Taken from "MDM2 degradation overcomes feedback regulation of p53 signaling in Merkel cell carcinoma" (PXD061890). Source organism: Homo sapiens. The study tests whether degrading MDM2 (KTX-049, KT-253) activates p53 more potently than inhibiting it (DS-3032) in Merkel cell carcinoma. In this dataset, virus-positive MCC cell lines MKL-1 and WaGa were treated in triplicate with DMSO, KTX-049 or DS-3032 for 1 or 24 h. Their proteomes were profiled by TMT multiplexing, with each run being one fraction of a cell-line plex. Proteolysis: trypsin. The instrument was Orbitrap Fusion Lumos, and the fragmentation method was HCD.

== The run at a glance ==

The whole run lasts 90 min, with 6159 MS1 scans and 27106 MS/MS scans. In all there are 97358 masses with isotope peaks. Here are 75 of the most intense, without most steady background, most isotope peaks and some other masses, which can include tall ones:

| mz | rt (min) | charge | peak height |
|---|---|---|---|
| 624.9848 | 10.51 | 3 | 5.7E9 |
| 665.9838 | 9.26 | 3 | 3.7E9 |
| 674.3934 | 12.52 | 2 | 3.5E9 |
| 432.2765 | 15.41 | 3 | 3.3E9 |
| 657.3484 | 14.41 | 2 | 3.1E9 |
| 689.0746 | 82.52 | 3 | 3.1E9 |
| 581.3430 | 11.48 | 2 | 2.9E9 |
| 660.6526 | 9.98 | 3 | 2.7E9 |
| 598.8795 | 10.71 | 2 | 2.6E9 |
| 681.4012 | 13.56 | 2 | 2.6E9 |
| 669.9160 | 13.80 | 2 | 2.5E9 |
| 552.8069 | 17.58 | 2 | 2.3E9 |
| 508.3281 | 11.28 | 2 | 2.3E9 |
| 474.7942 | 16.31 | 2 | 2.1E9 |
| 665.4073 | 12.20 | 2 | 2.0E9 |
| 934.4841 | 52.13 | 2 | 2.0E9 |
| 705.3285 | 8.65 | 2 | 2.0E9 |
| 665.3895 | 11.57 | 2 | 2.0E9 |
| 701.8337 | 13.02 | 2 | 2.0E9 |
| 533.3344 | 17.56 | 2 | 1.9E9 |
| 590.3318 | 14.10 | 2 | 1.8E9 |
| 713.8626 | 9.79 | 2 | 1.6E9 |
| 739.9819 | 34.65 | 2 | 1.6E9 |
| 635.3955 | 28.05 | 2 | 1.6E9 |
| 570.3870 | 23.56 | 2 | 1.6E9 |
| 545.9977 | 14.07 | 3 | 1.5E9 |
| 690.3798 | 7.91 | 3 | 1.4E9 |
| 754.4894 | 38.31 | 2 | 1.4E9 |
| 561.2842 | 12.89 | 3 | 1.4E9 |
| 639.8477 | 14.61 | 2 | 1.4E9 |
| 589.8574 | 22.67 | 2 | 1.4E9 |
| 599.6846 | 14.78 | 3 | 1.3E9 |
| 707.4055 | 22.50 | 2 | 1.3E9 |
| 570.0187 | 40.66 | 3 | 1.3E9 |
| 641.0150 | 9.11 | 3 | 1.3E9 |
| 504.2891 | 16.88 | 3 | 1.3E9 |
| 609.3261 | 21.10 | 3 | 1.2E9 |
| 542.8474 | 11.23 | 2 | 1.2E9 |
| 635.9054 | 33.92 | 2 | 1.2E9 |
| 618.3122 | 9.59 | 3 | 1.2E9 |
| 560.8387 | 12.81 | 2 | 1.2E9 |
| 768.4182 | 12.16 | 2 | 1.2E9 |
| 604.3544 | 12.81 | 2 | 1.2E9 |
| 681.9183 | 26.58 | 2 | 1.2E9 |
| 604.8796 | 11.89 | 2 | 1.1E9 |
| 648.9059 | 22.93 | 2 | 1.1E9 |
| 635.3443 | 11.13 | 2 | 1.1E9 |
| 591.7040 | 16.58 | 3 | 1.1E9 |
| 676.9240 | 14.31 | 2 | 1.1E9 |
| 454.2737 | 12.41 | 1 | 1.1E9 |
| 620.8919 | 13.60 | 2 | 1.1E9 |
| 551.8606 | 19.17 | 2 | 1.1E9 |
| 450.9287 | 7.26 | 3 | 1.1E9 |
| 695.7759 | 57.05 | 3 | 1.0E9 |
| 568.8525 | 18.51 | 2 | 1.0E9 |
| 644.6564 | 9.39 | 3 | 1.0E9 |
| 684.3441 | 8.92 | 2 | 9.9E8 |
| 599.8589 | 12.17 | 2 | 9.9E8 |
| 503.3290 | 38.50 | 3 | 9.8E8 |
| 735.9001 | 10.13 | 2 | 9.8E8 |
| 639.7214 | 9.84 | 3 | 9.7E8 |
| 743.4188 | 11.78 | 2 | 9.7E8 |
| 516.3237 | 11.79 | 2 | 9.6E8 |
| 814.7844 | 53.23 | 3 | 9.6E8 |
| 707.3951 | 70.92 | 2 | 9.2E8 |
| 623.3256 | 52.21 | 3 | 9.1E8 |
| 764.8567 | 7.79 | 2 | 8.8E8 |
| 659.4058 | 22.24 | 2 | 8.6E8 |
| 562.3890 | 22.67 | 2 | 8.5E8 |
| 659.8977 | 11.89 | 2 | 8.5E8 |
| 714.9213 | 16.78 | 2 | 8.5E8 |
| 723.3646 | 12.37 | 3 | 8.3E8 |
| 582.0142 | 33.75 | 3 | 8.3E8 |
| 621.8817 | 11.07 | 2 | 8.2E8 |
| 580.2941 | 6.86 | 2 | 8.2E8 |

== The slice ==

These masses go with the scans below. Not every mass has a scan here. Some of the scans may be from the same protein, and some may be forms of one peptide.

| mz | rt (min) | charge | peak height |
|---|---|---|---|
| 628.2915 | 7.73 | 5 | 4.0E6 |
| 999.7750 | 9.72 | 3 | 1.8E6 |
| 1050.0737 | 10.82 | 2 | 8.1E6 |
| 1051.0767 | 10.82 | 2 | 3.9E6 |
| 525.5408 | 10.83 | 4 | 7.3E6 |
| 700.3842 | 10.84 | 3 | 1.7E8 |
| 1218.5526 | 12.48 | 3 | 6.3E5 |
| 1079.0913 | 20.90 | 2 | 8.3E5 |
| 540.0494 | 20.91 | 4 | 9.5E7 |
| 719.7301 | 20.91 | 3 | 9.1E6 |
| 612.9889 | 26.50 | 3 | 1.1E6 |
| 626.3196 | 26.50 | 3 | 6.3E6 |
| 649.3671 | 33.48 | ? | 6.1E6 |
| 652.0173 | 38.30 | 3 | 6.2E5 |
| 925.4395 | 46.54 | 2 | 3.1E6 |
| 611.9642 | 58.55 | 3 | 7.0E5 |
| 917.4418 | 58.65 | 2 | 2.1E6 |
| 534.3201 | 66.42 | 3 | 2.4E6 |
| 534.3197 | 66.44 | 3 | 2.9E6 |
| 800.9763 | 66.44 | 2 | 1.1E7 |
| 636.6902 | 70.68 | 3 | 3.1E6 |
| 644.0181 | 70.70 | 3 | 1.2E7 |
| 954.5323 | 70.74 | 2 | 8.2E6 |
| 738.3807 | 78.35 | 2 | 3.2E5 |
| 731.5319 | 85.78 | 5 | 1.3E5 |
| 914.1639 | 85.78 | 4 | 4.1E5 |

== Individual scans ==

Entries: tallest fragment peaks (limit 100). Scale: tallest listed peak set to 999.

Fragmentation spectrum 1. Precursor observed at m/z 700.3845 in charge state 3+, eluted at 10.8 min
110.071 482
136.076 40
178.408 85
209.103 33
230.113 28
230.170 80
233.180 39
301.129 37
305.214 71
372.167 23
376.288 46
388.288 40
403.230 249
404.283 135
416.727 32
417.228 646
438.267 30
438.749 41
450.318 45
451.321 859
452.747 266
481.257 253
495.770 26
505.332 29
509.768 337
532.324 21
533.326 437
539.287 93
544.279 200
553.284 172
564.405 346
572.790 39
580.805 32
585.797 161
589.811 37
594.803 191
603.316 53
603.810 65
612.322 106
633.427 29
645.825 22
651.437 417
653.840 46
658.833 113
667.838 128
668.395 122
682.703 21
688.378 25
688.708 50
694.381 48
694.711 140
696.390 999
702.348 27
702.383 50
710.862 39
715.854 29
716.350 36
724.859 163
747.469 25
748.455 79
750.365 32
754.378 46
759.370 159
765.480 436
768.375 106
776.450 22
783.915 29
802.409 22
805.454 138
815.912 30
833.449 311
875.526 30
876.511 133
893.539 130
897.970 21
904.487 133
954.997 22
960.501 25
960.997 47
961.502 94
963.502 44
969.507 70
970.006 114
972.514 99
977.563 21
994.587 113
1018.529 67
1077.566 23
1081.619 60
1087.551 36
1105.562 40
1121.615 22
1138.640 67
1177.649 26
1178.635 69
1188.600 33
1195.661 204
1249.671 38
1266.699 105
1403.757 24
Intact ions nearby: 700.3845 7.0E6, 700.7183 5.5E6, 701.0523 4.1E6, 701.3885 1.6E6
Best match: [TMTpro]-VEYHAGGSTQNSIK[TMTpro]
Match probability: 0.99
Not ruled out: nothing close
Protein: Adenosine kinase (ADK, P55263)
Peak labels: y1 at 451.321, y2 at 564.405, y3 at 651.437, y4 at 765.480, y5 at 893.539, y6 at 994.587, y7 at 1081.619, y8 at 1138.640, y9 at 1195.661, y10 at 1266.699, y11 at 1403.757, y11²⁺ at 702.383, y12²⁺ at 783.915, b1 at 404.283, b2 at 533.326, b3 at 696.390, b4 at 833.449, b4²⁺ at 417.228, b5 at 904.487, b5²⁺ at 452.747, b6 at 961.502, b6²⁺ at 481.257, b7 at 1018.529, b7²⁺ at 509.768, b8 at 1105.562, b8²⁺ at 553.284, b9²⁺ at 603.810, b10²⁺ at 667.838, b11²⁺ at 724.859, b12²⁺ at 768.375, y3-H2O at 633.427, y4-H2O at 747.469, y4-NH3 at 748.455, y5-H2O at 875.526, y5-NH3 at 876.511, y5-H2O²⁺ at 438.267, y6-NH3 at 977.563, y8-NH3 at 1121.615, y9-H2O at 1177.649, y9-NH3 at 1178.635, y10-NH3 at 1249.671, b8-H2O at 1087.551, b8-H2O²⁺ at 544.279, b9-H2O at 1188.600, b9-H2O²⁺ at 594.803, b10-H2O²⁺ at 658.833, b11-H2O²⁺ at 715.854, b11-NH3²⁺ at 716.350, b12-H2O²⁺ at 759.370, b13-H2O²⁺ at 815.912, a1 at 376.288, a2 at 505.332, a3 at 668.395, a4 at 805.454, a8 at 1077.566, p-H2O³⁺ at 694.381, p-NH3³⁺ at 694.711, int(HA) at 209.103, int(TQ) at 230.113, int(YH) at 301.129, int(YHA) at 372.167, H immonium at 110.071, Y immonium at 136.076, whole tag at 305.214

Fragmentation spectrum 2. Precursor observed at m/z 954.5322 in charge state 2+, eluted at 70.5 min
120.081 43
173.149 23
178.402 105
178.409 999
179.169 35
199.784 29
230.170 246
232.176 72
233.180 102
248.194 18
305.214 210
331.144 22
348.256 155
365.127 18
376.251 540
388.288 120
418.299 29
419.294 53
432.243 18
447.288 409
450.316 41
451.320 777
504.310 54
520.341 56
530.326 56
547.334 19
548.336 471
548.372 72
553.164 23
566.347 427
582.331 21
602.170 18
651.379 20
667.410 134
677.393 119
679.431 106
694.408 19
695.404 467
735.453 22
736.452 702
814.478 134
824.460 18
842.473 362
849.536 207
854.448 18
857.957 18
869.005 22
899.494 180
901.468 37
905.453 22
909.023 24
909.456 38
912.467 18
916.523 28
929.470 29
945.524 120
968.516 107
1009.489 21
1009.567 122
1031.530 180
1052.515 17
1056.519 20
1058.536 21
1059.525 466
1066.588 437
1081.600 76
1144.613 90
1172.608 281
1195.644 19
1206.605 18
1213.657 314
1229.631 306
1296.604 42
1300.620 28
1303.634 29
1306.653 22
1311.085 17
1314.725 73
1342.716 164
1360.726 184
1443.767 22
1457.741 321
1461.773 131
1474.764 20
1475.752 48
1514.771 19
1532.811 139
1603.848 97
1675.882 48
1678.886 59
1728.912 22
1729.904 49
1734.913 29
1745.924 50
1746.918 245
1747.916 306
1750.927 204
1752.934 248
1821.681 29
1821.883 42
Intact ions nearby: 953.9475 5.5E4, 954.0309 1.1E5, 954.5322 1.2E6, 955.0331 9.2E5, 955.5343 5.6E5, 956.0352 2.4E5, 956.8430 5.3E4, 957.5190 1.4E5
Best match: [TMTpro]-AATFFGC[Carbamidomethyl]IGIDK[TMTpro]
Match probability: 0.99
Not ruled out: nothing close
Protein: Adenosine kinase (ADK, P55263)
Peak labels: y1 at 451.320, y2 at 566.347, y3 at 679.431, y4 at 736.452, y5 at 849.536, y6 at 1009.567, y7 at 1066.588, y8 at 1213.657, y9 at 1360.726, y10 at 1461.773, y11 at 1532.811, b1 at 376.251, b2 at 447.288, b3 at 548.336, b4 at 695.404, b5 at 842.473, b6 at 899.494, b7 at 1059.525, b8 at 1172.608, b9 at 1229.631, b10 at 1342.716, b11 at 1457.741, y8-H2O at 1195.644, y10-H2O at 1443.767, b3-H2O at 530.326, b4-H2O at 677.393, b5-H2O at 824.460, a1 at 348.256, a2 at 419.294, a3 at 520.341, a4 at 667.410, a5 at 814.478, a7 at 1031.530, a8 at 1144.613, a10 at 1314.725, p-H2O²⁺ at 945.524, int(GC[Carbamidomethyl]I) at 331.144, int(FGC[Carbamidomethyl]) at 365.127, F immonium at 120.081, whole tag at 305.214

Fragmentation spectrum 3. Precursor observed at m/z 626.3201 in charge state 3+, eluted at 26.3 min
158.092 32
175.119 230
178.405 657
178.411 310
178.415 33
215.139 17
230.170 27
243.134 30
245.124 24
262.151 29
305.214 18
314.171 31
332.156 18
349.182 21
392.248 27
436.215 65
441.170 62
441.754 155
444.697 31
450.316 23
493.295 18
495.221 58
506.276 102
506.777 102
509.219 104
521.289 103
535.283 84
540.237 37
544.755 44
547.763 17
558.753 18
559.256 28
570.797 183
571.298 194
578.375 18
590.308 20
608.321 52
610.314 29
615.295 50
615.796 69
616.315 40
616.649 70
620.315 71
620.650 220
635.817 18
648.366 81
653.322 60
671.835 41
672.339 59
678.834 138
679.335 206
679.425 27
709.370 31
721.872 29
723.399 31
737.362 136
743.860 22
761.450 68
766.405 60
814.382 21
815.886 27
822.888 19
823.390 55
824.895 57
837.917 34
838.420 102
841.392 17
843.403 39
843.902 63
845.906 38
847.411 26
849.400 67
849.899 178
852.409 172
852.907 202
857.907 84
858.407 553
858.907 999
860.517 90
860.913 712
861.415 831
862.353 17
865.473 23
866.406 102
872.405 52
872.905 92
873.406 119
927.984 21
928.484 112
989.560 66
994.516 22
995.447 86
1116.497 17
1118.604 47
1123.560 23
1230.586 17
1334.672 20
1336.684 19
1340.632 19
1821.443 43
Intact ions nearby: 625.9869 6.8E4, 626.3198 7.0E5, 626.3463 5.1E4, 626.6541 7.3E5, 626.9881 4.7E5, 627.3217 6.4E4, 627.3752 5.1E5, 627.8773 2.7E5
Best match: [TMTpro]-SESEEEVLLVSSSR plus a sodium ion in place of a proton (+21.982 Da), site not determined
Match probability: 0.90
Not ruled out: nothing close
Protein: Diphosphoinositol polyphosphate phosphohydrolase 1 (NUDT3, O95989)
Peak labels: y1 at 175.119, y2 at 262.151, y3 at 349.182, y4 at 436.215, y5 at 535.283, y6 at 648.366, y7 at 761.450, y8 at 860.517, y9²⁺ at 506.276, y10²⁺ at 570.797, y12²⁺ at 678.834, b1 at 392.248, b2 at 521.289, b3 at 608.321, b4 at 737.362, b5 at 866.406, b7 at 1116.497, y1-NH3 at 158.092, y2-NH3 at 245.124, y3-NH3 at 332.156, y9-NH3 at 994.516, y10-NH3 at 1123.560, b3-H2O at 590.308, a2 at 493.295, a4 at 709.370, p-H2O³⁺ at 620.315, p-NH3³⁺ at 620.650, whole tag at 305.214, y9²⁺ isotope at 506.777, y10²⁺ isotope at 571.298, y12²⁺ isotope at 679.335

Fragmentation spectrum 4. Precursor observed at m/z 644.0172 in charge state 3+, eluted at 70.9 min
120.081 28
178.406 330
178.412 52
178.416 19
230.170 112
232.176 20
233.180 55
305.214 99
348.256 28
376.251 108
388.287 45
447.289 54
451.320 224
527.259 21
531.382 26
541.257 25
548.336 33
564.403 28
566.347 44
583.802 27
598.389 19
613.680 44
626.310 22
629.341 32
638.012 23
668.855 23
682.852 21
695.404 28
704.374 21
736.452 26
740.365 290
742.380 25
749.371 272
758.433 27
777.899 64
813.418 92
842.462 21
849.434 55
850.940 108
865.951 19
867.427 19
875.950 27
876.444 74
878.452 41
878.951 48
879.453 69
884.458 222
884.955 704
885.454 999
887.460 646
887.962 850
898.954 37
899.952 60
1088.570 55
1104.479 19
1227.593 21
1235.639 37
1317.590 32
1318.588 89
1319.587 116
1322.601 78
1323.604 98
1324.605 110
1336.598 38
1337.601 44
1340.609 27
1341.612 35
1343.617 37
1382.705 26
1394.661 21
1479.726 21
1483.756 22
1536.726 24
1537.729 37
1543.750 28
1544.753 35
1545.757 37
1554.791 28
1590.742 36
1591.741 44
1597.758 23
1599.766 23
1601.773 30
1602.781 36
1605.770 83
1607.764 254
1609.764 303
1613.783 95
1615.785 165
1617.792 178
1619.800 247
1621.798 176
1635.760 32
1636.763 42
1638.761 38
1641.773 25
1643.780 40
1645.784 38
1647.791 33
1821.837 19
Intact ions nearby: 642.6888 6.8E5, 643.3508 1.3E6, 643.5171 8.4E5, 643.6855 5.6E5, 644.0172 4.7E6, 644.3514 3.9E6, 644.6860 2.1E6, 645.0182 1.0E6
Best match: [TMTpro]-AATFFGC[Carbamidomethyl]IGIDK[TMTpro] and a sodium ion in place of a proton (+21.982 Da), position not fixed by the fragments
Match probability: 0.40
Not ruled out: nothing close
Protein: Adenosine kinase (ADK, P55263), if the peptide is right
Peak labels: y1 at 451.320, y4 at 758.433, y7 at 1088.570, y8 at 1235.639, y9 at 1382.705, y10 at 1483.756, y10²⁺ at 742.380, y11 at 1554.791, y11²⁺ at 777.899, b1 at 376.251, b2 at 447.289, b3 at 548.336, b4 at 695.404, b11 at 1479.726, y9-H2O²⁺ at 682.852, a1 at 348.256, p-H2O³⁺ at 638.012, F immonium at 120.081, whole tag at 305.214

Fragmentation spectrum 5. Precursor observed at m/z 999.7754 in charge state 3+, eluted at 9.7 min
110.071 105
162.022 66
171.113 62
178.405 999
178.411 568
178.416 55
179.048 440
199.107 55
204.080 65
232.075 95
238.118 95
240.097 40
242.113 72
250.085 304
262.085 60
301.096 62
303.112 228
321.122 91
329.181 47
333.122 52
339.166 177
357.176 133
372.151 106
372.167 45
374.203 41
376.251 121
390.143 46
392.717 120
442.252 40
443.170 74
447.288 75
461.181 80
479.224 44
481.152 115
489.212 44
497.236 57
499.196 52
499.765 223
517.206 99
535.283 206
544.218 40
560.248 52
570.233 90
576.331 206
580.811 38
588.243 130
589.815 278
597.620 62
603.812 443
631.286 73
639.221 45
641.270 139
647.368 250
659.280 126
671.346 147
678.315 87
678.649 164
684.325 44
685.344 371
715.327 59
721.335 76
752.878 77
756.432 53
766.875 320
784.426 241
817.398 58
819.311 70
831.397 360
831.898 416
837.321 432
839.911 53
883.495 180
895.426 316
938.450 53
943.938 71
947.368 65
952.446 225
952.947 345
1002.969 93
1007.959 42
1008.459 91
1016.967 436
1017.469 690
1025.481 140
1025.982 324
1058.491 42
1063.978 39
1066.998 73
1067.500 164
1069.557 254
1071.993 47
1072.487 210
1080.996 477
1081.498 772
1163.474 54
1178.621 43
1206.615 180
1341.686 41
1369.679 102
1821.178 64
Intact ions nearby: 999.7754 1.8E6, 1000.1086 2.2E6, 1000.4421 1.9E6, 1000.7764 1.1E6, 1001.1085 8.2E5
Best match: [TMTpro]-AAEAHVDAHYYEQNEQPTGTC[Carbamidomethyl]AAC[Carbamidomethyl]
Match probability: 0.99
Not ruled out: nothing close
Protein: Adenosine kinase (ADK, P55263)
Peak labels: y1 at 179.048, y2 at 250.085, y3 at 321.122, y4 at 481.152, y6 at 639.221, y8 at 837.321, b1 at 376.251, b2 at 447.288, b3 at 576.331, b4 at 647.368, b5 at 784.426, b5²⁺ at 392.717, b6 at 883.495, b6²⁺ at 442.252, b7²⁺ at 499.765, b8 at 1069.557, b8²⁺ at 535.283, b9 at 1206.615, b9²⁺ at 603.812, b10 at 1369.679, b10²⁺ at 685.344, b11²⁺ at 766.875, b12²⁺ at 831.397, b13²⁺ at 895.426, b14²⁺ at 952.446, b15²⁺ at 1016.967, b16²⁺ at 1080.996, y2-H2O at 232.075, y3-H2O at 303.112, y8-H2O at 819.311, y9-H2O at 947.368, b14-NH3²⁺ at 943.938, b15-H2O²⁺ at 1007.959, b15-NH3²⁺ at 1008.459, b16-H2O²⁺ at 1071.993, b16-NH3²⁺ at 1072.487, a5 at 756.432, a9 at 1178.621, a10 at 1341.686, int(PT-CO) at 171.113, int(PT) at 199.107, int(TC[Carbamidomethyl]) at 262.085, int(TC[Carbamidomethyl]A) at 333.122, int(PTGT) at 357.176, int(EQN) at 372.151, int(AHY) at 372.167, int(GTC[Carbamidomethyl]A) at 390.143, int(PTGTC[Carbamidomethyl]) at 517.206, int(PTGTC[Carbamidomethyl]A) at 588.243, H immonium at 110.071, b12²⁺ isotope at 831.898, b14²⁺ isotope at 952.947, b15²⁺ isotope at 1017.469, b16²⁺ isotope at 1081.498

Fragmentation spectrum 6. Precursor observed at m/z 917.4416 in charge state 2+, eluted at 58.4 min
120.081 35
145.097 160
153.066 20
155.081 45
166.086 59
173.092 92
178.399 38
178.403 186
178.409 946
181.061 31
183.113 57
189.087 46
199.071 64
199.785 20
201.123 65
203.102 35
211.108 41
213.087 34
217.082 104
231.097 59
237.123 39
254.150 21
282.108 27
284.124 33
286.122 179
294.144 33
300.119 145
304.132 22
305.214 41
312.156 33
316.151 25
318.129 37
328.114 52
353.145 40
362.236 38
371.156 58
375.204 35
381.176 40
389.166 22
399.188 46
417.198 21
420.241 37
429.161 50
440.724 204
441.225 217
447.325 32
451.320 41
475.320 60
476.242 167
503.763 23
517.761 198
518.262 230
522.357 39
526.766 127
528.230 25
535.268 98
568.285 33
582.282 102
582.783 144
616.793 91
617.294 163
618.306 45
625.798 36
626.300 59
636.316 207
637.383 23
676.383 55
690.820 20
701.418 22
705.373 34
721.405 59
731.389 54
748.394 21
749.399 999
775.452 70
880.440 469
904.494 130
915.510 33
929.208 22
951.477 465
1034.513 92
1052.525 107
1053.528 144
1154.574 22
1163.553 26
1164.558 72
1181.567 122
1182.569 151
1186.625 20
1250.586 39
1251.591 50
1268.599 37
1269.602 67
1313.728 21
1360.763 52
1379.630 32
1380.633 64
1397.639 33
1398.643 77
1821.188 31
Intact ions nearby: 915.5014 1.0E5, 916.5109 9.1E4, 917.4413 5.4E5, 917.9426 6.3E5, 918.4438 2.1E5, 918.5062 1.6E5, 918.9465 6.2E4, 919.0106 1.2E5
Best match: [TMTpro]-DDTIMATESEVTAF
Match probability: 0.99
Not ruled out: nothing close
Protein: Adenosine kinase (ADK, P55263)
Peak labels: y1 at 166.086, y2 at 237.123, b1 at 420.241, b2 at 535.268, b3 at 636.316, b4 at 749.399, b5 at 880.440, b6 at 951.477, b7 at 1052.525, b8 at 1181.567, b9 at 1268.599, b10 at 1397.639, b3-H2O at 618.306, b4-H2O at 731.389, b7-H2O at 1034.513, b8-H2O at 1163.553, b9-H2O at 1250.586, b10-H2O at 1379.630, a4 at 721.405, int(MAT-H2O) at 286.122, int(TES-H2O) at 300.119, int(MAT) at 304.132, int(SEV) at 316.151, int(TES) at 318.129, int(ATES) at 389.166, int(SEVT) at 417.198, F immonium at 120.081, whole tag at 305.214, b8 isotope at 1182.569, b9-H2O isotope at 1251.591

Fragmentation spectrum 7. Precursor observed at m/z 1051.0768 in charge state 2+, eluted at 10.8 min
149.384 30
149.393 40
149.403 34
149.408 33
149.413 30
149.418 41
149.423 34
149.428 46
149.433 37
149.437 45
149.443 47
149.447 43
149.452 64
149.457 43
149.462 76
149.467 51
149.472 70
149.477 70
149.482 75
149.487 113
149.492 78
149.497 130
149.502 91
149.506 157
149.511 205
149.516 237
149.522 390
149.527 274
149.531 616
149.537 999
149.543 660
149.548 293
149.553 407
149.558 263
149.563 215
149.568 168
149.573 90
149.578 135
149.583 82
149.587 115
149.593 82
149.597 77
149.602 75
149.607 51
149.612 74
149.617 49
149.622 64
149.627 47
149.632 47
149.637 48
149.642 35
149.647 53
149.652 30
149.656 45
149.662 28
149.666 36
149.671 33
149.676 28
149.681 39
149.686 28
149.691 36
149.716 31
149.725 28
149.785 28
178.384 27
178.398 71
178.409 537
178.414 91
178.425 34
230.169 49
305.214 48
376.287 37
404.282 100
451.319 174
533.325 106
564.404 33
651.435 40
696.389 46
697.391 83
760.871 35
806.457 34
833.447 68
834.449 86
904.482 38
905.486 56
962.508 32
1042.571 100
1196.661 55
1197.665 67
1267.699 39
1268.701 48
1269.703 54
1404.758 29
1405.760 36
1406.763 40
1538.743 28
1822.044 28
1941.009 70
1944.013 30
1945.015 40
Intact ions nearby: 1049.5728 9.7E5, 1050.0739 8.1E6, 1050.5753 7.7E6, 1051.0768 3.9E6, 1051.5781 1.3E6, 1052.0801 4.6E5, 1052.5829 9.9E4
Best match: [TMTpro]-VEYHAGGSTQNSIK[TMTpro] at M+2
Match probability: 0.80
Not ruled out: nothing close
Protein: Adenosine kinase (ADK, P55263), if the peptide is right
Peak labels: y1 at 451.319, y2 at 564.404, y3 at 651.435, b1 at 404.282, b2 at 533.325, b3 at 696.389, b4 at 833.447, b5 at 904.482, a1 at 376.287, whole tag at 305.214, b3 isotope at 697.391, b4 isotope at 834.449, b5 isotope at 905.486

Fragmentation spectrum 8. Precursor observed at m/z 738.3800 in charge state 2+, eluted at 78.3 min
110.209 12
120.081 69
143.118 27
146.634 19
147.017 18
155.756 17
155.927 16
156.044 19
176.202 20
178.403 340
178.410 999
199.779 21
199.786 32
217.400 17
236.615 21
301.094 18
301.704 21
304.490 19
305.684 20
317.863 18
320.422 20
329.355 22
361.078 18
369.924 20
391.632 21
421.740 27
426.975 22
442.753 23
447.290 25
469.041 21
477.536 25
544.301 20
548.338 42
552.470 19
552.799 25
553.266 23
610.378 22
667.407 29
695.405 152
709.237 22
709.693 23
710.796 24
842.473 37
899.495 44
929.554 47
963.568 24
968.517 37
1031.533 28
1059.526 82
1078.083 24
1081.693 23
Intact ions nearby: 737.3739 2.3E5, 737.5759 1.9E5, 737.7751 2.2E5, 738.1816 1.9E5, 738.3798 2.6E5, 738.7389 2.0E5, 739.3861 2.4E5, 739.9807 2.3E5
Against scan 2, this peptide measures about 432.30 Da lighter. Recurring here: that scan's b2, b3, b4, b5, b6 and b7.
Best match: [TMTpro]-AATFFGC[Carbamidomethyl]IGID
Match probability: 0.99
Not ruled out: nothing close
Protein: Adenosine kinase (ADK, P55263)
Peak labels: b2 at 447.290, b3 at 548.338, b4 at 695.405, b5 at 842.473, b6 at 899.495, b7 at 1059.526, a4 at 667.407, a7 at 1031.533, F immonium at 120.081

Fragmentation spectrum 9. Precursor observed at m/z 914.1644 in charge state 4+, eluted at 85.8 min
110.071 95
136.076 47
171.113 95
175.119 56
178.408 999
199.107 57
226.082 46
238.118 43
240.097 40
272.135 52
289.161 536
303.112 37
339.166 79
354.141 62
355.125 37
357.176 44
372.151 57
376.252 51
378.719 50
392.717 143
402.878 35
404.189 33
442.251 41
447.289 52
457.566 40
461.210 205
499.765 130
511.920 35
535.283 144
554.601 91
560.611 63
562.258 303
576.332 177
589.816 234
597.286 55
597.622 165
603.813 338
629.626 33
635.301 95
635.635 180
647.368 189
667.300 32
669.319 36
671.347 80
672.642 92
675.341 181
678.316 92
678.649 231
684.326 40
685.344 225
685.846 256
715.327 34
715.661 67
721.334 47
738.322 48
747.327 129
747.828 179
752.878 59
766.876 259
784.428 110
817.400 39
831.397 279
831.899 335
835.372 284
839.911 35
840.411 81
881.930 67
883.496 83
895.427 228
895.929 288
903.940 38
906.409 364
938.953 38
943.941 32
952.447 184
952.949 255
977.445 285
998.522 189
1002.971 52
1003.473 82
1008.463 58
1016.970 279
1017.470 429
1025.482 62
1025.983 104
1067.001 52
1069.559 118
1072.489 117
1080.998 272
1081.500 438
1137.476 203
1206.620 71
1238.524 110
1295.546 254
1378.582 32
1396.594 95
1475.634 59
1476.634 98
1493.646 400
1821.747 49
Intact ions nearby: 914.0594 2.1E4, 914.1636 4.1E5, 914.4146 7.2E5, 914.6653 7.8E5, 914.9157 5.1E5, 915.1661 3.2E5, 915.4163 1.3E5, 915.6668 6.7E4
Against scan 5, this peptide measures about 656.32 Da heavier. Shared peaks include scan 5's b9²⁺, b10²⁺, b11²⁺, b12²⁺, b13²⁺, b14²⁺, b15²⁺ and b16²⁺. Shifted by that mass: that scan's y1 to 835.372 (y7 here), y2 to 906.409 (y8 here), y3 to 977.445 (y9 here), y4 to 1137.476 (y10 here), y6 to 1295.546 (y12 here).
Best match: [TMTpro]-AAEAHVDAHYYEQNEQPTGTC[Carbamidomethyl]AAC[Carbamidomethyl]ITGDNR
Match probability: 0.99
Not ruled out: nothing close
Protein: Adenosine kinase (ADK, P55263)
Peak labels: y1 at 175.119, y2 at 289.161, y3 at 404.189, y4 at 461.210, y5 at 562.258, y6 at 675.341, y7 at 835.372, y8 at 906.409, y9 at 977.445, y10 at 1137.476, y11 at 1238.524, y12 at 1295.546, y13 at 1396.594, y14 at 1493.646, y14²⁺ at 747.327, b1 at 376.252, b2 at 447.289, b3 at 576.332, b4 at 647.368, b5 at 784.428, b5²⁺ at 392.717, b6 at 883.496, b6²⁺ at 442.251, b7 at 998.522, b7²⁺ at 499.765, b8 at 1069.559, b8²⁺ at 535.283, b9 at 1206.620, b9²⁺ at 603.813, b9³⁺ at 402.878, b10²⁺ at 685.344, b11²⁺ at 766.876, b12²⁺ at 831.397, b12³⁺ at 554.601, b13²⁺ at 895.427, b13³⁺ at 597.286, b14²⁺ at 952.447, b14³⁺ at 635.301, b15²⁺ at 1016.970, b15³⁺ at 678.316, b16²⁺ at 1080.998, y2-NH3 at 272.135, y13-H2O at 1378.582, y14-H2O at 1475.634, y14-H2O²⁺ at 738.322, b14-NH3²⁺ at 943.941, b15-NH3²⁺ at 1008.463, b16-NH3²⁺ at 1072.489, int(PT-CO) at 171.113, int(PT) at 199.107, int(C[Carbamidomethyl]AA) at 303.112, int(EQN-H2O) at 354.141, int(PTGT) at 357.176, int(EQN) at 372.151, H immonium at 110.071, Y immonium at 136.076, b14³⁺ isotope at 635.635, b10²⁺ isotope at 685.846, y14²⁺ isotope at 747.828, b12²⁺ isotope at 831.899, b13²⁺ isotope at 895.929, b14²⁺ isotope at 952.949, b15²⁺ isotope at 1017.470, b16²⁺ isotope at 1081.500, y14-H2O isotope at 1476.634

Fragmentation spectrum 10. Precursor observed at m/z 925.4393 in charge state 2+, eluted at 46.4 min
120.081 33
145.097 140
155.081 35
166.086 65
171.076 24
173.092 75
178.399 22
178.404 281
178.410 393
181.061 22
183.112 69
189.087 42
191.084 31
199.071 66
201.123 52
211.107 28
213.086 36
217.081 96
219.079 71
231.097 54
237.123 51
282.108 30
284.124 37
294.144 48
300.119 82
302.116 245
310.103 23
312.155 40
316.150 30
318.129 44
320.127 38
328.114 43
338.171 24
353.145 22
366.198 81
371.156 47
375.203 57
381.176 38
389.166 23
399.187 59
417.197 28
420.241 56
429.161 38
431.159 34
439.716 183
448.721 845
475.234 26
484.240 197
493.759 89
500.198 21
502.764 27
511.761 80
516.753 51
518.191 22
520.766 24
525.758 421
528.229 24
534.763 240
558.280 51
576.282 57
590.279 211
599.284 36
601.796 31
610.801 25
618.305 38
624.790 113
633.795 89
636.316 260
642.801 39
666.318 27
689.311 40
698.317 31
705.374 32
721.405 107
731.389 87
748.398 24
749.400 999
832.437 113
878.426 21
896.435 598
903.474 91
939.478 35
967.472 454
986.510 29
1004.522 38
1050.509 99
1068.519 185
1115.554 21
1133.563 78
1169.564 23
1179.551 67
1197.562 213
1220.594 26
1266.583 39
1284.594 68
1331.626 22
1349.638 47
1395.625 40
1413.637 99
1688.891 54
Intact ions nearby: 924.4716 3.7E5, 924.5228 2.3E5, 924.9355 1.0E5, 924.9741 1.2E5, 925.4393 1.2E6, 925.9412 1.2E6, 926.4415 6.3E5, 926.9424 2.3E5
Relative to scan 6, the neutral mass is about 16.00 Da heavier. The peaks in common include scan 6's b1, b3, b4, y1 and y2. Shifted by that mass: scan 6's b5 to 896.435, b6 to 967.472, b7 to 1068.519, b8 to 1197.562, b9 to 1284.594.
Best match: [TMTpro]-DDTIM[Oxidation]ATESEVTAF
Match probability: 0.99
Not ruled out: nothing close
Protein: Adenosine kinase (ADK, P55263)
Peak labels: y1 at 166.086, y2 at 237.123, y3 at 338.171, b1 at 420.241, b3 at 636.316, b4 at 749.400, b5 at 896.435, b6 at 967.472, b7 at 1068.519, b8 at 1197.562, b9 at 1284.594, b10 at 1413.637, b3-H2O at 618.305, b4-H2O at 731.389, b5-CH4SO at 832.437, b5-H2O at 878.426, b6-CH4SO at 903.474, b7-CH4SO at 1004.522, b7-H2O at 1050.509, b8-CH4SO at 1133.563, b8-H2O at 1179.551, b9-CH4SO at 1220.594, b9-H2O at 1266.583, b10-CH4SO at 1349.638, b10-H2O at 1395.625, a4 at 721.405, a6 at 939.478, a8 at 1169.564, int(TES-H2O) at 300.119, int(M[Oxidation]AT-H2O) at 302.116, int(SEV) at 316.150, int(TES) at 318.129, int(M[Oxidation]AT) at 320.127, int(ATES) at 389.166, int(SEVT) at 417.197, F immonium at 120.081

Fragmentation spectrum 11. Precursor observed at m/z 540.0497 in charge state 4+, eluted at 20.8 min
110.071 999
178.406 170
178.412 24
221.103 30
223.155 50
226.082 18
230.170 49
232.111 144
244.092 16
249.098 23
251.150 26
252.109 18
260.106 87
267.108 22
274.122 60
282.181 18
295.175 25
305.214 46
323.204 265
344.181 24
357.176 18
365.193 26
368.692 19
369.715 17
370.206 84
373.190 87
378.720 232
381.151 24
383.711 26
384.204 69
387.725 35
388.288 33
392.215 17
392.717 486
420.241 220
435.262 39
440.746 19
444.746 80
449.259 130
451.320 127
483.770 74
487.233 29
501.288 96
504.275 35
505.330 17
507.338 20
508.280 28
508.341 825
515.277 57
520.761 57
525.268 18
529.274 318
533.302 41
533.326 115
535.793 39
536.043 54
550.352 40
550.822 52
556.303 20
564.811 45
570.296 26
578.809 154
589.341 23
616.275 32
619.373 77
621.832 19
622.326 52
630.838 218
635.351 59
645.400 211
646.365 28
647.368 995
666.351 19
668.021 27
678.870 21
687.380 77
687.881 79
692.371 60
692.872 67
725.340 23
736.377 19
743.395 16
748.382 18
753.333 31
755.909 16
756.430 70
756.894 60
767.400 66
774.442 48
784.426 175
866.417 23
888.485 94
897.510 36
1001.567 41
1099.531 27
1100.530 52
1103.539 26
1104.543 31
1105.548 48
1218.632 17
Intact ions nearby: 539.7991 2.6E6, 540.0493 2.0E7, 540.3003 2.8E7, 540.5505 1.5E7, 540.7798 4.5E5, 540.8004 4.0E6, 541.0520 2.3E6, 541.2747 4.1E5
Best match: [TMTpro]-DLNHIC[Carbamidomethyl]VINEHGK[TMTpro]
Match probability: 0.99
Not ruled out: nothing close
Protein: Phosphoribosyltransferase domain-containing protein 1 (PRTFDC1, Q9NRG1)
Peak labels: y1 at 451.320, y2 at 508.341, y3 at 645.400, y3²⁺ at 323.204, y4 at 774.442, y4²⁺ at 387.725, y5 at 888.485, y5²⁺ at 444.746, y6 at 1001.567, y6²⁺ at 501.288, y7²⁺ at 550.822, y8²⁺ at 630.838, y9²⁺ at 687.380, y10²⁺ at 755.909, y10³⁺ at 504.275, b1 at 420.241, b2 at 533.326, b3 at 647.368, b4 at 784.426, b4²⁺ at 392.717, b5 at 897.510, b5²⁺ at 449.259, b6²⁺ at 529.274, b7²⁺ at 578.809, b8²⁺ at 635.351, b9²⁺ at 692.371, b10²⁺ at 756.894, y4-H2O at 756.430, y4-H2O²⁺ at 378.720, y8-H2O²⁺ at 621.832, y8-NH3²⁺ at 622.326, y9-NH3²⁺ at 678.870, b4-NH3 at 767.400, b4-H2O²⁺ at 383.711, b4-NH3²⁺ at 384.204, b5-NH3²⁺ at 440.746, b6-NH3²⁺ at 520.761, b7-NH3²⁺ at 570.296, b10-NH3²⁺ at 748.382, a2 at 505.330, a3 at 619.373, p-NH3⁴⁺ at 535.793, int(HI-CO) at 223.155, int(NE-H2O) at 226.082, int(C[Carbamidomethyl]V-CO) at 232.111, int(NE) at 244.092, int(EH-H2O) at 249.098, int(HI) at 251.150, int(NH) at 252.109, int(C[Carbamidomethyl]V) at 260.106, int(EH) at 267.108, int(IC[Carbamidomethyl]) at 274.122, int(INE) at 357.176, int(LNH) at 365.193, int(IC[Carbamidomethyl]V) at 373.190, int(NEH) at 381.151, int(C[Carbamidomethyl]VIN) at 487.233, H immonium at 110.071, whole tag at 305.214, p-NH3⁴⁺ isotope at 536.043, y9²⁺ isotope at 687.881, b9²⁺ isotope at 692.872

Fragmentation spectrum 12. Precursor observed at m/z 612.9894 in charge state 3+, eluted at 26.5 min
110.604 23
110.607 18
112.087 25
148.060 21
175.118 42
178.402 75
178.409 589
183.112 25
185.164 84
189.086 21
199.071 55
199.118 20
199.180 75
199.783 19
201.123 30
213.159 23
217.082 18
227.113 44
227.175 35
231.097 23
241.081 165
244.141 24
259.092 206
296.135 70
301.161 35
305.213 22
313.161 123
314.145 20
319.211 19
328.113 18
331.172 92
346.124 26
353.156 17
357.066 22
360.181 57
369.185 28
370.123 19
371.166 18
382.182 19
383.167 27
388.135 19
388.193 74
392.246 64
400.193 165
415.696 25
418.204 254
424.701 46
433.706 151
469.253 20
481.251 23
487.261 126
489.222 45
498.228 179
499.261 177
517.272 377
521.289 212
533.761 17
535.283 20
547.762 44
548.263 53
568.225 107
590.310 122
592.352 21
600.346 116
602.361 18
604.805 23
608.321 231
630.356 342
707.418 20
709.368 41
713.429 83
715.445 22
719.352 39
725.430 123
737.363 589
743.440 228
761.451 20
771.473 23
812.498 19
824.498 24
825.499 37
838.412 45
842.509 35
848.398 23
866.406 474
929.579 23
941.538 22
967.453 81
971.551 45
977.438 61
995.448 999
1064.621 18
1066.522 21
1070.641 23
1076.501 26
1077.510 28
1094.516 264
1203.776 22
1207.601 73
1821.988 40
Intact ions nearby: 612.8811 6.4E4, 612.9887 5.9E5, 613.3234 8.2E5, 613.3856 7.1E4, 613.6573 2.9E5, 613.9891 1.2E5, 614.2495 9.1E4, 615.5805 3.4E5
Compared with scan 3, this peptide measures about 39.99 Da lighter. Shared peaks include that scan's b1, b2, b3, b4, b5 and y1.
Best match: [TMTpro]-SESEEEVLLVSSS[Dehydrated]R
Match probability: 0.90
Not ruled out: nothing close
Protein: Diphosphoinositol polyphosphate phosphohydrolase 1 (NUDT3, O95989)
Peak labels: y1 at 175.118, y2 at 244.141, y3 at 331.172, y4 at 418.204, y5 at 517.272, y6 at 630.356, y7 at 743.440, y8 at 842.509, y9 at 971.551, b1 at 392.246, b2 at 521.289, b3 at 608.321, b4 at 737.363, b5 at 866.406, b6 at 995.448, b7 at 1094.516, b8 at 1207.601, y2-NH3 at 227.113, y3-H2O at 313.161, y3-NH3 at 314.145, y4-H2O at 400.193, y5-H2O at 499.261, y7-H2O at 725.430, y8-H2O at 824.498, b3-H2O at 590.310, b4-H2O at 719.352, b5-H2O at 848.398, b6-H2O at 977.438, b7-H2O at 1076.501, a4 at 709.368, a5 at 838.412, a6 at 967.453, a7 at 1066.522, int(VL-CO) at 185.164, int(ES-CO) at 189.086, int(ES-H2O) at 199.071, int(LL-CO) at 199.180, int(VL) at 213.159, int(ES) at 217.082, int(LL) at 227.175, int(EE-CO) at 231.097, int(EE-H2O) at 241.081, int(EE) at 259.092, int(ESE-H2O) at 328.113, int(ESE) at 346.124, int(EEE-H2O) at 370.123, int(EEE) at 388.135, R-NH3 immonium at 112.087, whole tag at 305.213, b7-H2O isotope at 1077.510

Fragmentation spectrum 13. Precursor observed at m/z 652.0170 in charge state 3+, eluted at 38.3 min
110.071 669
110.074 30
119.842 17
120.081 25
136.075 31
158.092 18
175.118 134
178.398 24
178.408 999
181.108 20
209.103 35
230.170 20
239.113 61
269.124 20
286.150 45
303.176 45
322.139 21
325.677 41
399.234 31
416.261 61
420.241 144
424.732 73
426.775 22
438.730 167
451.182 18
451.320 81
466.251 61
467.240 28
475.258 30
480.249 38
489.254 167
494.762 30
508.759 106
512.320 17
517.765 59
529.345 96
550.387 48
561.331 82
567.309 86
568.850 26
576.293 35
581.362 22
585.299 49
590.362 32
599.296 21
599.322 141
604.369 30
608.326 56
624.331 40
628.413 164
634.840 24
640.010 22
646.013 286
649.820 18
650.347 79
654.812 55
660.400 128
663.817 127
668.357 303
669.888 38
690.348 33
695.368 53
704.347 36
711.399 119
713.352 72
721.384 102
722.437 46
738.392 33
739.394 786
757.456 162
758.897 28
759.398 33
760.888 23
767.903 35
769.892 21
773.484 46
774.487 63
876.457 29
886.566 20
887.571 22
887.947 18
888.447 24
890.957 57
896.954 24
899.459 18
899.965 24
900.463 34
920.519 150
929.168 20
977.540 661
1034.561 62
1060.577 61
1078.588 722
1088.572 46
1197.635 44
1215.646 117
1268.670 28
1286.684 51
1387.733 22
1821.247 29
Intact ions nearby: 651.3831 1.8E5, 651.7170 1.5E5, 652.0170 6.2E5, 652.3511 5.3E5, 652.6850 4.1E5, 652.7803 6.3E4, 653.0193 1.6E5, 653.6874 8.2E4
Best match: [TMTpro]-DFTAHTGYEVLLQR
Match probability: 0.99
Not ruled out: nothing close
Protein: Proline-serine-threonine phosphatase-interacting protein 1 (PSTPIP1, O43586)
Peak labels: y1 at 175.118, y2 at 303.176, y3 at 416.261, y4 at 529.345, y5 at 628.413, y6 at 757.456, y7 at 920.519, y8 at 977.540, y9 at 1078.588, y10 at 1215.646, y10²⁺ at 608.326, y11 at 1286.684, y12 at 1387.733, y13²⁺ at 767.903, b1 at 420.241, b2 at 567.309, b3 at 668.357, b4 at 739.394, b5 at 876.457, b5²⁺ at 438.730, b6²⁺ at 489.254, b7²⁺ at 517.765, b8²⁺ at 599.296, b9²⁺ at 663.817, b10²⁺ at 713.352, b11²⁺ at 769.892, y1-NH3 at 158.092, y2-NH3 at 286.150, y3-NH3 at 399.234, y4-NH3 at 512.320, y9-H2O at 1060.577, y10-H2O at 1197.635, y10-H2O²⁺ at 599.322, y11-H2O at 1268.670, y11-H2O²⁺ at 634.840, y13-H2O²⁺ at 758.897, b3-H2O at 650.347, b4-H2O at 721.384, b6-H2O²⁺ at 480.249, b7-H2O²⁺ at 508.759, b9-H2O²⁺ at 654.812, b10-H2O²⁺ at 704.347, b11-H2O²⁺ at 760.888, a4 at 711.399, p-H2O³⁺ at 646.013, int(AH-CO) at 181.108, int(AH) at 209.103, int(HT) at 239.113, int(TGY) at 322.139, int(TGYE) at 451.182, H immonium at 110.071, F immonium at 120.081, Y immonium at 136.075, y13-H2O²⁺ isotope at 759.398

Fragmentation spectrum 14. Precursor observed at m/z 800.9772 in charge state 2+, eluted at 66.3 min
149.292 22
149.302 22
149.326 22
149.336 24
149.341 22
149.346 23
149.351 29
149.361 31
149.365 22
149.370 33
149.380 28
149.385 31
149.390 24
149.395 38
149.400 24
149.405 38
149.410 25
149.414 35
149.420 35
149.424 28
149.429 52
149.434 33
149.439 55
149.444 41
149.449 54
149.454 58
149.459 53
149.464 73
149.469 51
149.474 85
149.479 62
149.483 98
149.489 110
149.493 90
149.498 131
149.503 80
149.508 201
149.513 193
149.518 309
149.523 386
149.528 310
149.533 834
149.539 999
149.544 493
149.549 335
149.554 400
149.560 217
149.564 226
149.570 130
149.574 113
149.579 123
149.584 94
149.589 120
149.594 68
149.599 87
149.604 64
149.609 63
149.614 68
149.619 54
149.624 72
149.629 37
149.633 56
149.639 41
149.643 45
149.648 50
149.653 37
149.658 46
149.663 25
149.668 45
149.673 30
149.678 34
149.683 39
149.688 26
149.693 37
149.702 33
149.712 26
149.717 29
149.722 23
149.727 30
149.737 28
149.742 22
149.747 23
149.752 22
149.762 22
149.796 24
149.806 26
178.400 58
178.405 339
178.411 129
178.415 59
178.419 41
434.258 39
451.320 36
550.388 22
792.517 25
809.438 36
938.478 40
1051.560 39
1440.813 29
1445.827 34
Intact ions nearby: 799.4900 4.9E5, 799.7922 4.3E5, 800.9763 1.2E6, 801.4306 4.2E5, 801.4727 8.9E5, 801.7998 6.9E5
Best match: [TMTpro]-ELFDELVK[TMTpro]
Match probability: 0.90
Not ruled out: nothing close
Protein: Adenosine kinase (ADK, P55263)
Peak labels: y1 at 451.320, y2 at 550.388, y4 at 792.517, b1 at 434.258, b4 at 809.438, b5 at 938.478, b6 at 1051.560

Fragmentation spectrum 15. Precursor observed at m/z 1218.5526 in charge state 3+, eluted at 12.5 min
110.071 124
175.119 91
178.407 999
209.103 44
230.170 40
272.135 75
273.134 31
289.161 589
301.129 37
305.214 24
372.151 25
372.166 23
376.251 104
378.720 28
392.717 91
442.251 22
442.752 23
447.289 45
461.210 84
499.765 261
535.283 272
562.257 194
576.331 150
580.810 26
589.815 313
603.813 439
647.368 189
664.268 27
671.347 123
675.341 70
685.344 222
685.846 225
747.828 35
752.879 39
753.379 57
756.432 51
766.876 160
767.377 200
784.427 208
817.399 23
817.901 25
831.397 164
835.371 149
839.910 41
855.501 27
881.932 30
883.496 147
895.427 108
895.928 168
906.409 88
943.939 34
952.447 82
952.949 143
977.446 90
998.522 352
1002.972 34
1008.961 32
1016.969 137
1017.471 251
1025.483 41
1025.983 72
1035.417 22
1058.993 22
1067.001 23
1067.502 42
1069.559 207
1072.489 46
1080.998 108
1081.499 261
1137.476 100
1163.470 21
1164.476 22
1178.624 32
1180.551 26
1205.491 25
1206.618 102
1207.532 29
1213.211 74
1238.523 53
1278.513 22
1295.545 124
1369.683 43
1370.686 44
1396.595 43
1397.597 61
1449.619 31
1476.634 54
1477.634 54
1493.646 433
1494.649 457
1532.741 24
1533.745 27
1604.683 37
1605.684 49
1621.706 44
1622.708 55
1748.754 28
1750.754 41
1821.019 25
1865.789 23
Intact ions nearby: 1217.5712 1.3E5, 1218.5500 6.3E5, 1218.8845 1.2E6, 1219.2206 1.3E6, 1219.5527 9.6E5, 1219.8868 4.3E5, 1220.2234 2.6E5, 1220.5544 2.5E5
Same neutral mass as scan 9, in a different charge state, but 73 min earlier. Recurring here: that scan's y7, y8, y9, y10, y11, y12, y13 and y14.
Best match: [TMTpro]-AAEAHVDAHYYEQNEQPTGTC[Carbamidomethyl]AAC[Carbamidomethyl]ITGDNR
Match probability: 0.99
Not ruled out: nothing close
Protein: Adenosine kinase (ADK, P55263)
Peak labels: y1 at 175.119, y2 at 289.161, y4 at 461.210, y5 at 562.257, y6 at 675.341, y7 at 835.371, y8 at 906.409, y9 at 977.446, y10 at 1137.476, y11 at 1238.523, y12 at 1295.545, y13 at 1396.595, y14 at 1493.646, y15 at 1621.706, y16 at 1750.754, b1 at 376.251, b2 at 447.289, b3 at 576.331, b4 at 647.368, b5 at 784.427, b5²⁺ at 392.717, b6 at 883.496, b6²⁺ at 442.251, b7 at 998.522, b7²⁺ at 499.765, b8 at 1069.559, b8²⁺ at 535.283, b9 at 1206.618, b9²⁺ at 603.813, b10 at 1369.683, b10²⁺ at 685.344, b11 at 1532.741, b11²⁺ at 766.876, b12²⁺ at 831.397, b13²⁺ at 895.427, b14²⁺ at 952.447, b15²⁺ at 1016.969, b16²⁺ at 1080.998, y2-NH3 at 272.135, y12-NH3 at 1278.513, y15-NH3 at 1604.683, b14-NH3²⁺ at 943.939, b16-NH3²⁺ at 1072.489, a5 at 756.432, a6 at 855.501, a9 at 1178.624, int(AH) at 209.103, int(HY-CO) at 273.134, int(HY) at 301.129, int(EQN) at 372.151, int(AHY) at 372.166, H immonium at 110.071, whole tag at 305.214, b6²⁺ isotope at 442.752, b10²⁺ isotope at 685.846, b11²⁺ isotope at 767.377, b13²⁺ isotope at 895.928, b14²⁺ isotope at 952.949, b15²⁺ isotope at 1017.471, b16²⁺ isotope at 1081.499, b10 isotope at 1370.686, y13 isotope at 1397.597, y14 isotope at 1494.649, b11 isotope at 1533.745, y15-NH3 isotope at 1605.684, y15 isotope at 1622.708

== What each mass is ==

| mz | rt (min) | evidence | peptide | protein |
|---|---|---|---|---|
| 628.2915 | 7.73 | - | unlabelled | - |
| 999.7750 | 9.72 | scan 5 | [TMTpro]-AAEAHVDAHYYEQNEQPTGTC[Carbamidomethyl]AAC[Carbamidomethyl] | ADK |
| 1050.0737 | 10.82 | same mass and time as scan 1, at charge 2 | [TMTpro]-VEYHAGGSTQNSIK[TMTpro] | ADK |
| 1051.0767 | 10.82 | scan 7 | [TMTpro]-VEYHAGGSTQNSIK[TMTpro] at M+2 (uncertain) | ADK, if the peptide is right |
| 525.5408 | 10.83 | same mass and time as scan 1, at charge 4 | [TMTpro]-VEYHAGGSTQNSIK[TMTpro] | ADK |
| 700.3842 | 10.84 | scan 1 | [TMTpro]-VEYHAGGSTQNSIK[TMTpro] | ADK |
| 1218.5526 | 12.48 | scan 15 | [TMTpro]-AAEAHVDAHYYEQNEQPTGTC[Carbamidomethyl]AAC[Carbamidomethyl]ITGDNR | ADK |
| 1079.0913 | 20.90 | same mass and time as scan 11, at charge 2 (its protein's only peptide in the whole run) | [TMTpro]-DLNHIC[Carbamidomethyl]VINEHGK[TMTpro] | PRTFDC1 (rests on one peptide) |
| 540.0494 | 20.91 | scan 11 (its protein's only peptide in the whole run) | [TMTpro]-DLNHIC[Carbamidomethyl]VINEHGK[TMTpro] | PRTFDC1 (rests on one peptide) |
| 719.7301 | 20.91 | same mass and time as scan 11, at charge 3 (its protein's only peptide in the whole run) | [TMTpro]-DLNHIC[Carbamidomethyl]VINEHGK[TMTpro] | PRTFDC1 (rests on one peptide) |
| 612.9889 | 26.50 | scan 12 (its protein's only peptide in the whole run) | [TMTpro]-SESEEEVLLVSSS[Dehydrated]R | NUDT3 (rests on one peptide) |
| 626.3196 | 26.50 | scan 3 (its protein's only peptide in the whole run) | [TMTpro]-SESEEEVLLVSSSR + a sodium ion in place of a proton (+21.982 Da) (site open) | NUDT3 (rests on one peptide) |
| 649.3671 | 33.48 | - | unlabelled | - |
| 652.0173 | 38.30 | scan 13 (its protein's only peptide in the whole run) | [TMTpro]-DFTAHTGYEVLLQR | PSTPIP1 (rests on one peptide) |
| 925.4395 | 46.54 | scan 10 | [TMTpro]-DDTIM[Oxidation]ATESEVTAF | ADK |
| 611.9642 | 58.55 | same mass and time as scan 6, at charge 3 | [TMTpro]-DDTIMATESEVTAF | ADK |
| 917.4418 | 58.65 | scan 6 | [TMTpro]-DDTIMATESEVTAF | ADK |
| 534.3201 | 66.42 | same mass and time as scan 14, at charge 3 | [TMTpro]-ELFDELVK[TMTpro] | ADK |
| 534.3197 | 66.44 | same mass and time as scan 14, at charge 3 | [TMTpro]-ELFDELVK[TMTpro] | ADK |
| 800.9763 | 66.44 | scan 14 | [TMTpro]-ELFDELVK[TMTpro] | ADK |
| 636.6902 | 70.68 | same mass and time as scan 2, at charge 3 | [TMTpro]-AATFFGC[Carbamidomethyl]IGIDK[TMTpro] | ADK |
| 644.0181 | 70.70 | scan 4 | [TMTpro]-AATFFGC[Carbamidomethyl]IGIDK[TMTpro] with a sodium ion in place of a proton (+21.982 Da) (unlocalised) (only a guess) | ADK, if the peptide is right |
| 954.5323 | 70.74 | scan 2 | [TMTpro]-AATFFGC[Carbamidomethyl]IGIDK[TMTpro] | ADK |
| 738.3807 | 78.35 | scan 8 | [TMTpro]-AATFFGC[Carbamidomethyl]IGID | ADK |
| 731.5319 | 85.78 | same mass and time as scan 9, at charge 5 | [TMTpro]-AAEAHVDAHYYEQNEQPTGTC[Carbamidomethyl]AAC[Carbamidomethyl]ITGDNR | ADK |
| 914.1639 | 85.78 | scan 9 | [TMTpro]-AAEAHVDAHYYEQNEQPTGTC[Carbamidomethyl]AAC[Carbamidomethyl]ITGDNR | ADK |

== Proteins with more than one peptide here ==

- Scans 1, 2, 5, 6, 8, 9, 10, 14 and 15: 7 peptides of Adenosine kinase (ADK, P55263). These scans cover residues 64-71, 75-88, 100-111, 120-149 and 286-299 of its 362 residues. Scans 4 and 7 may belong here too.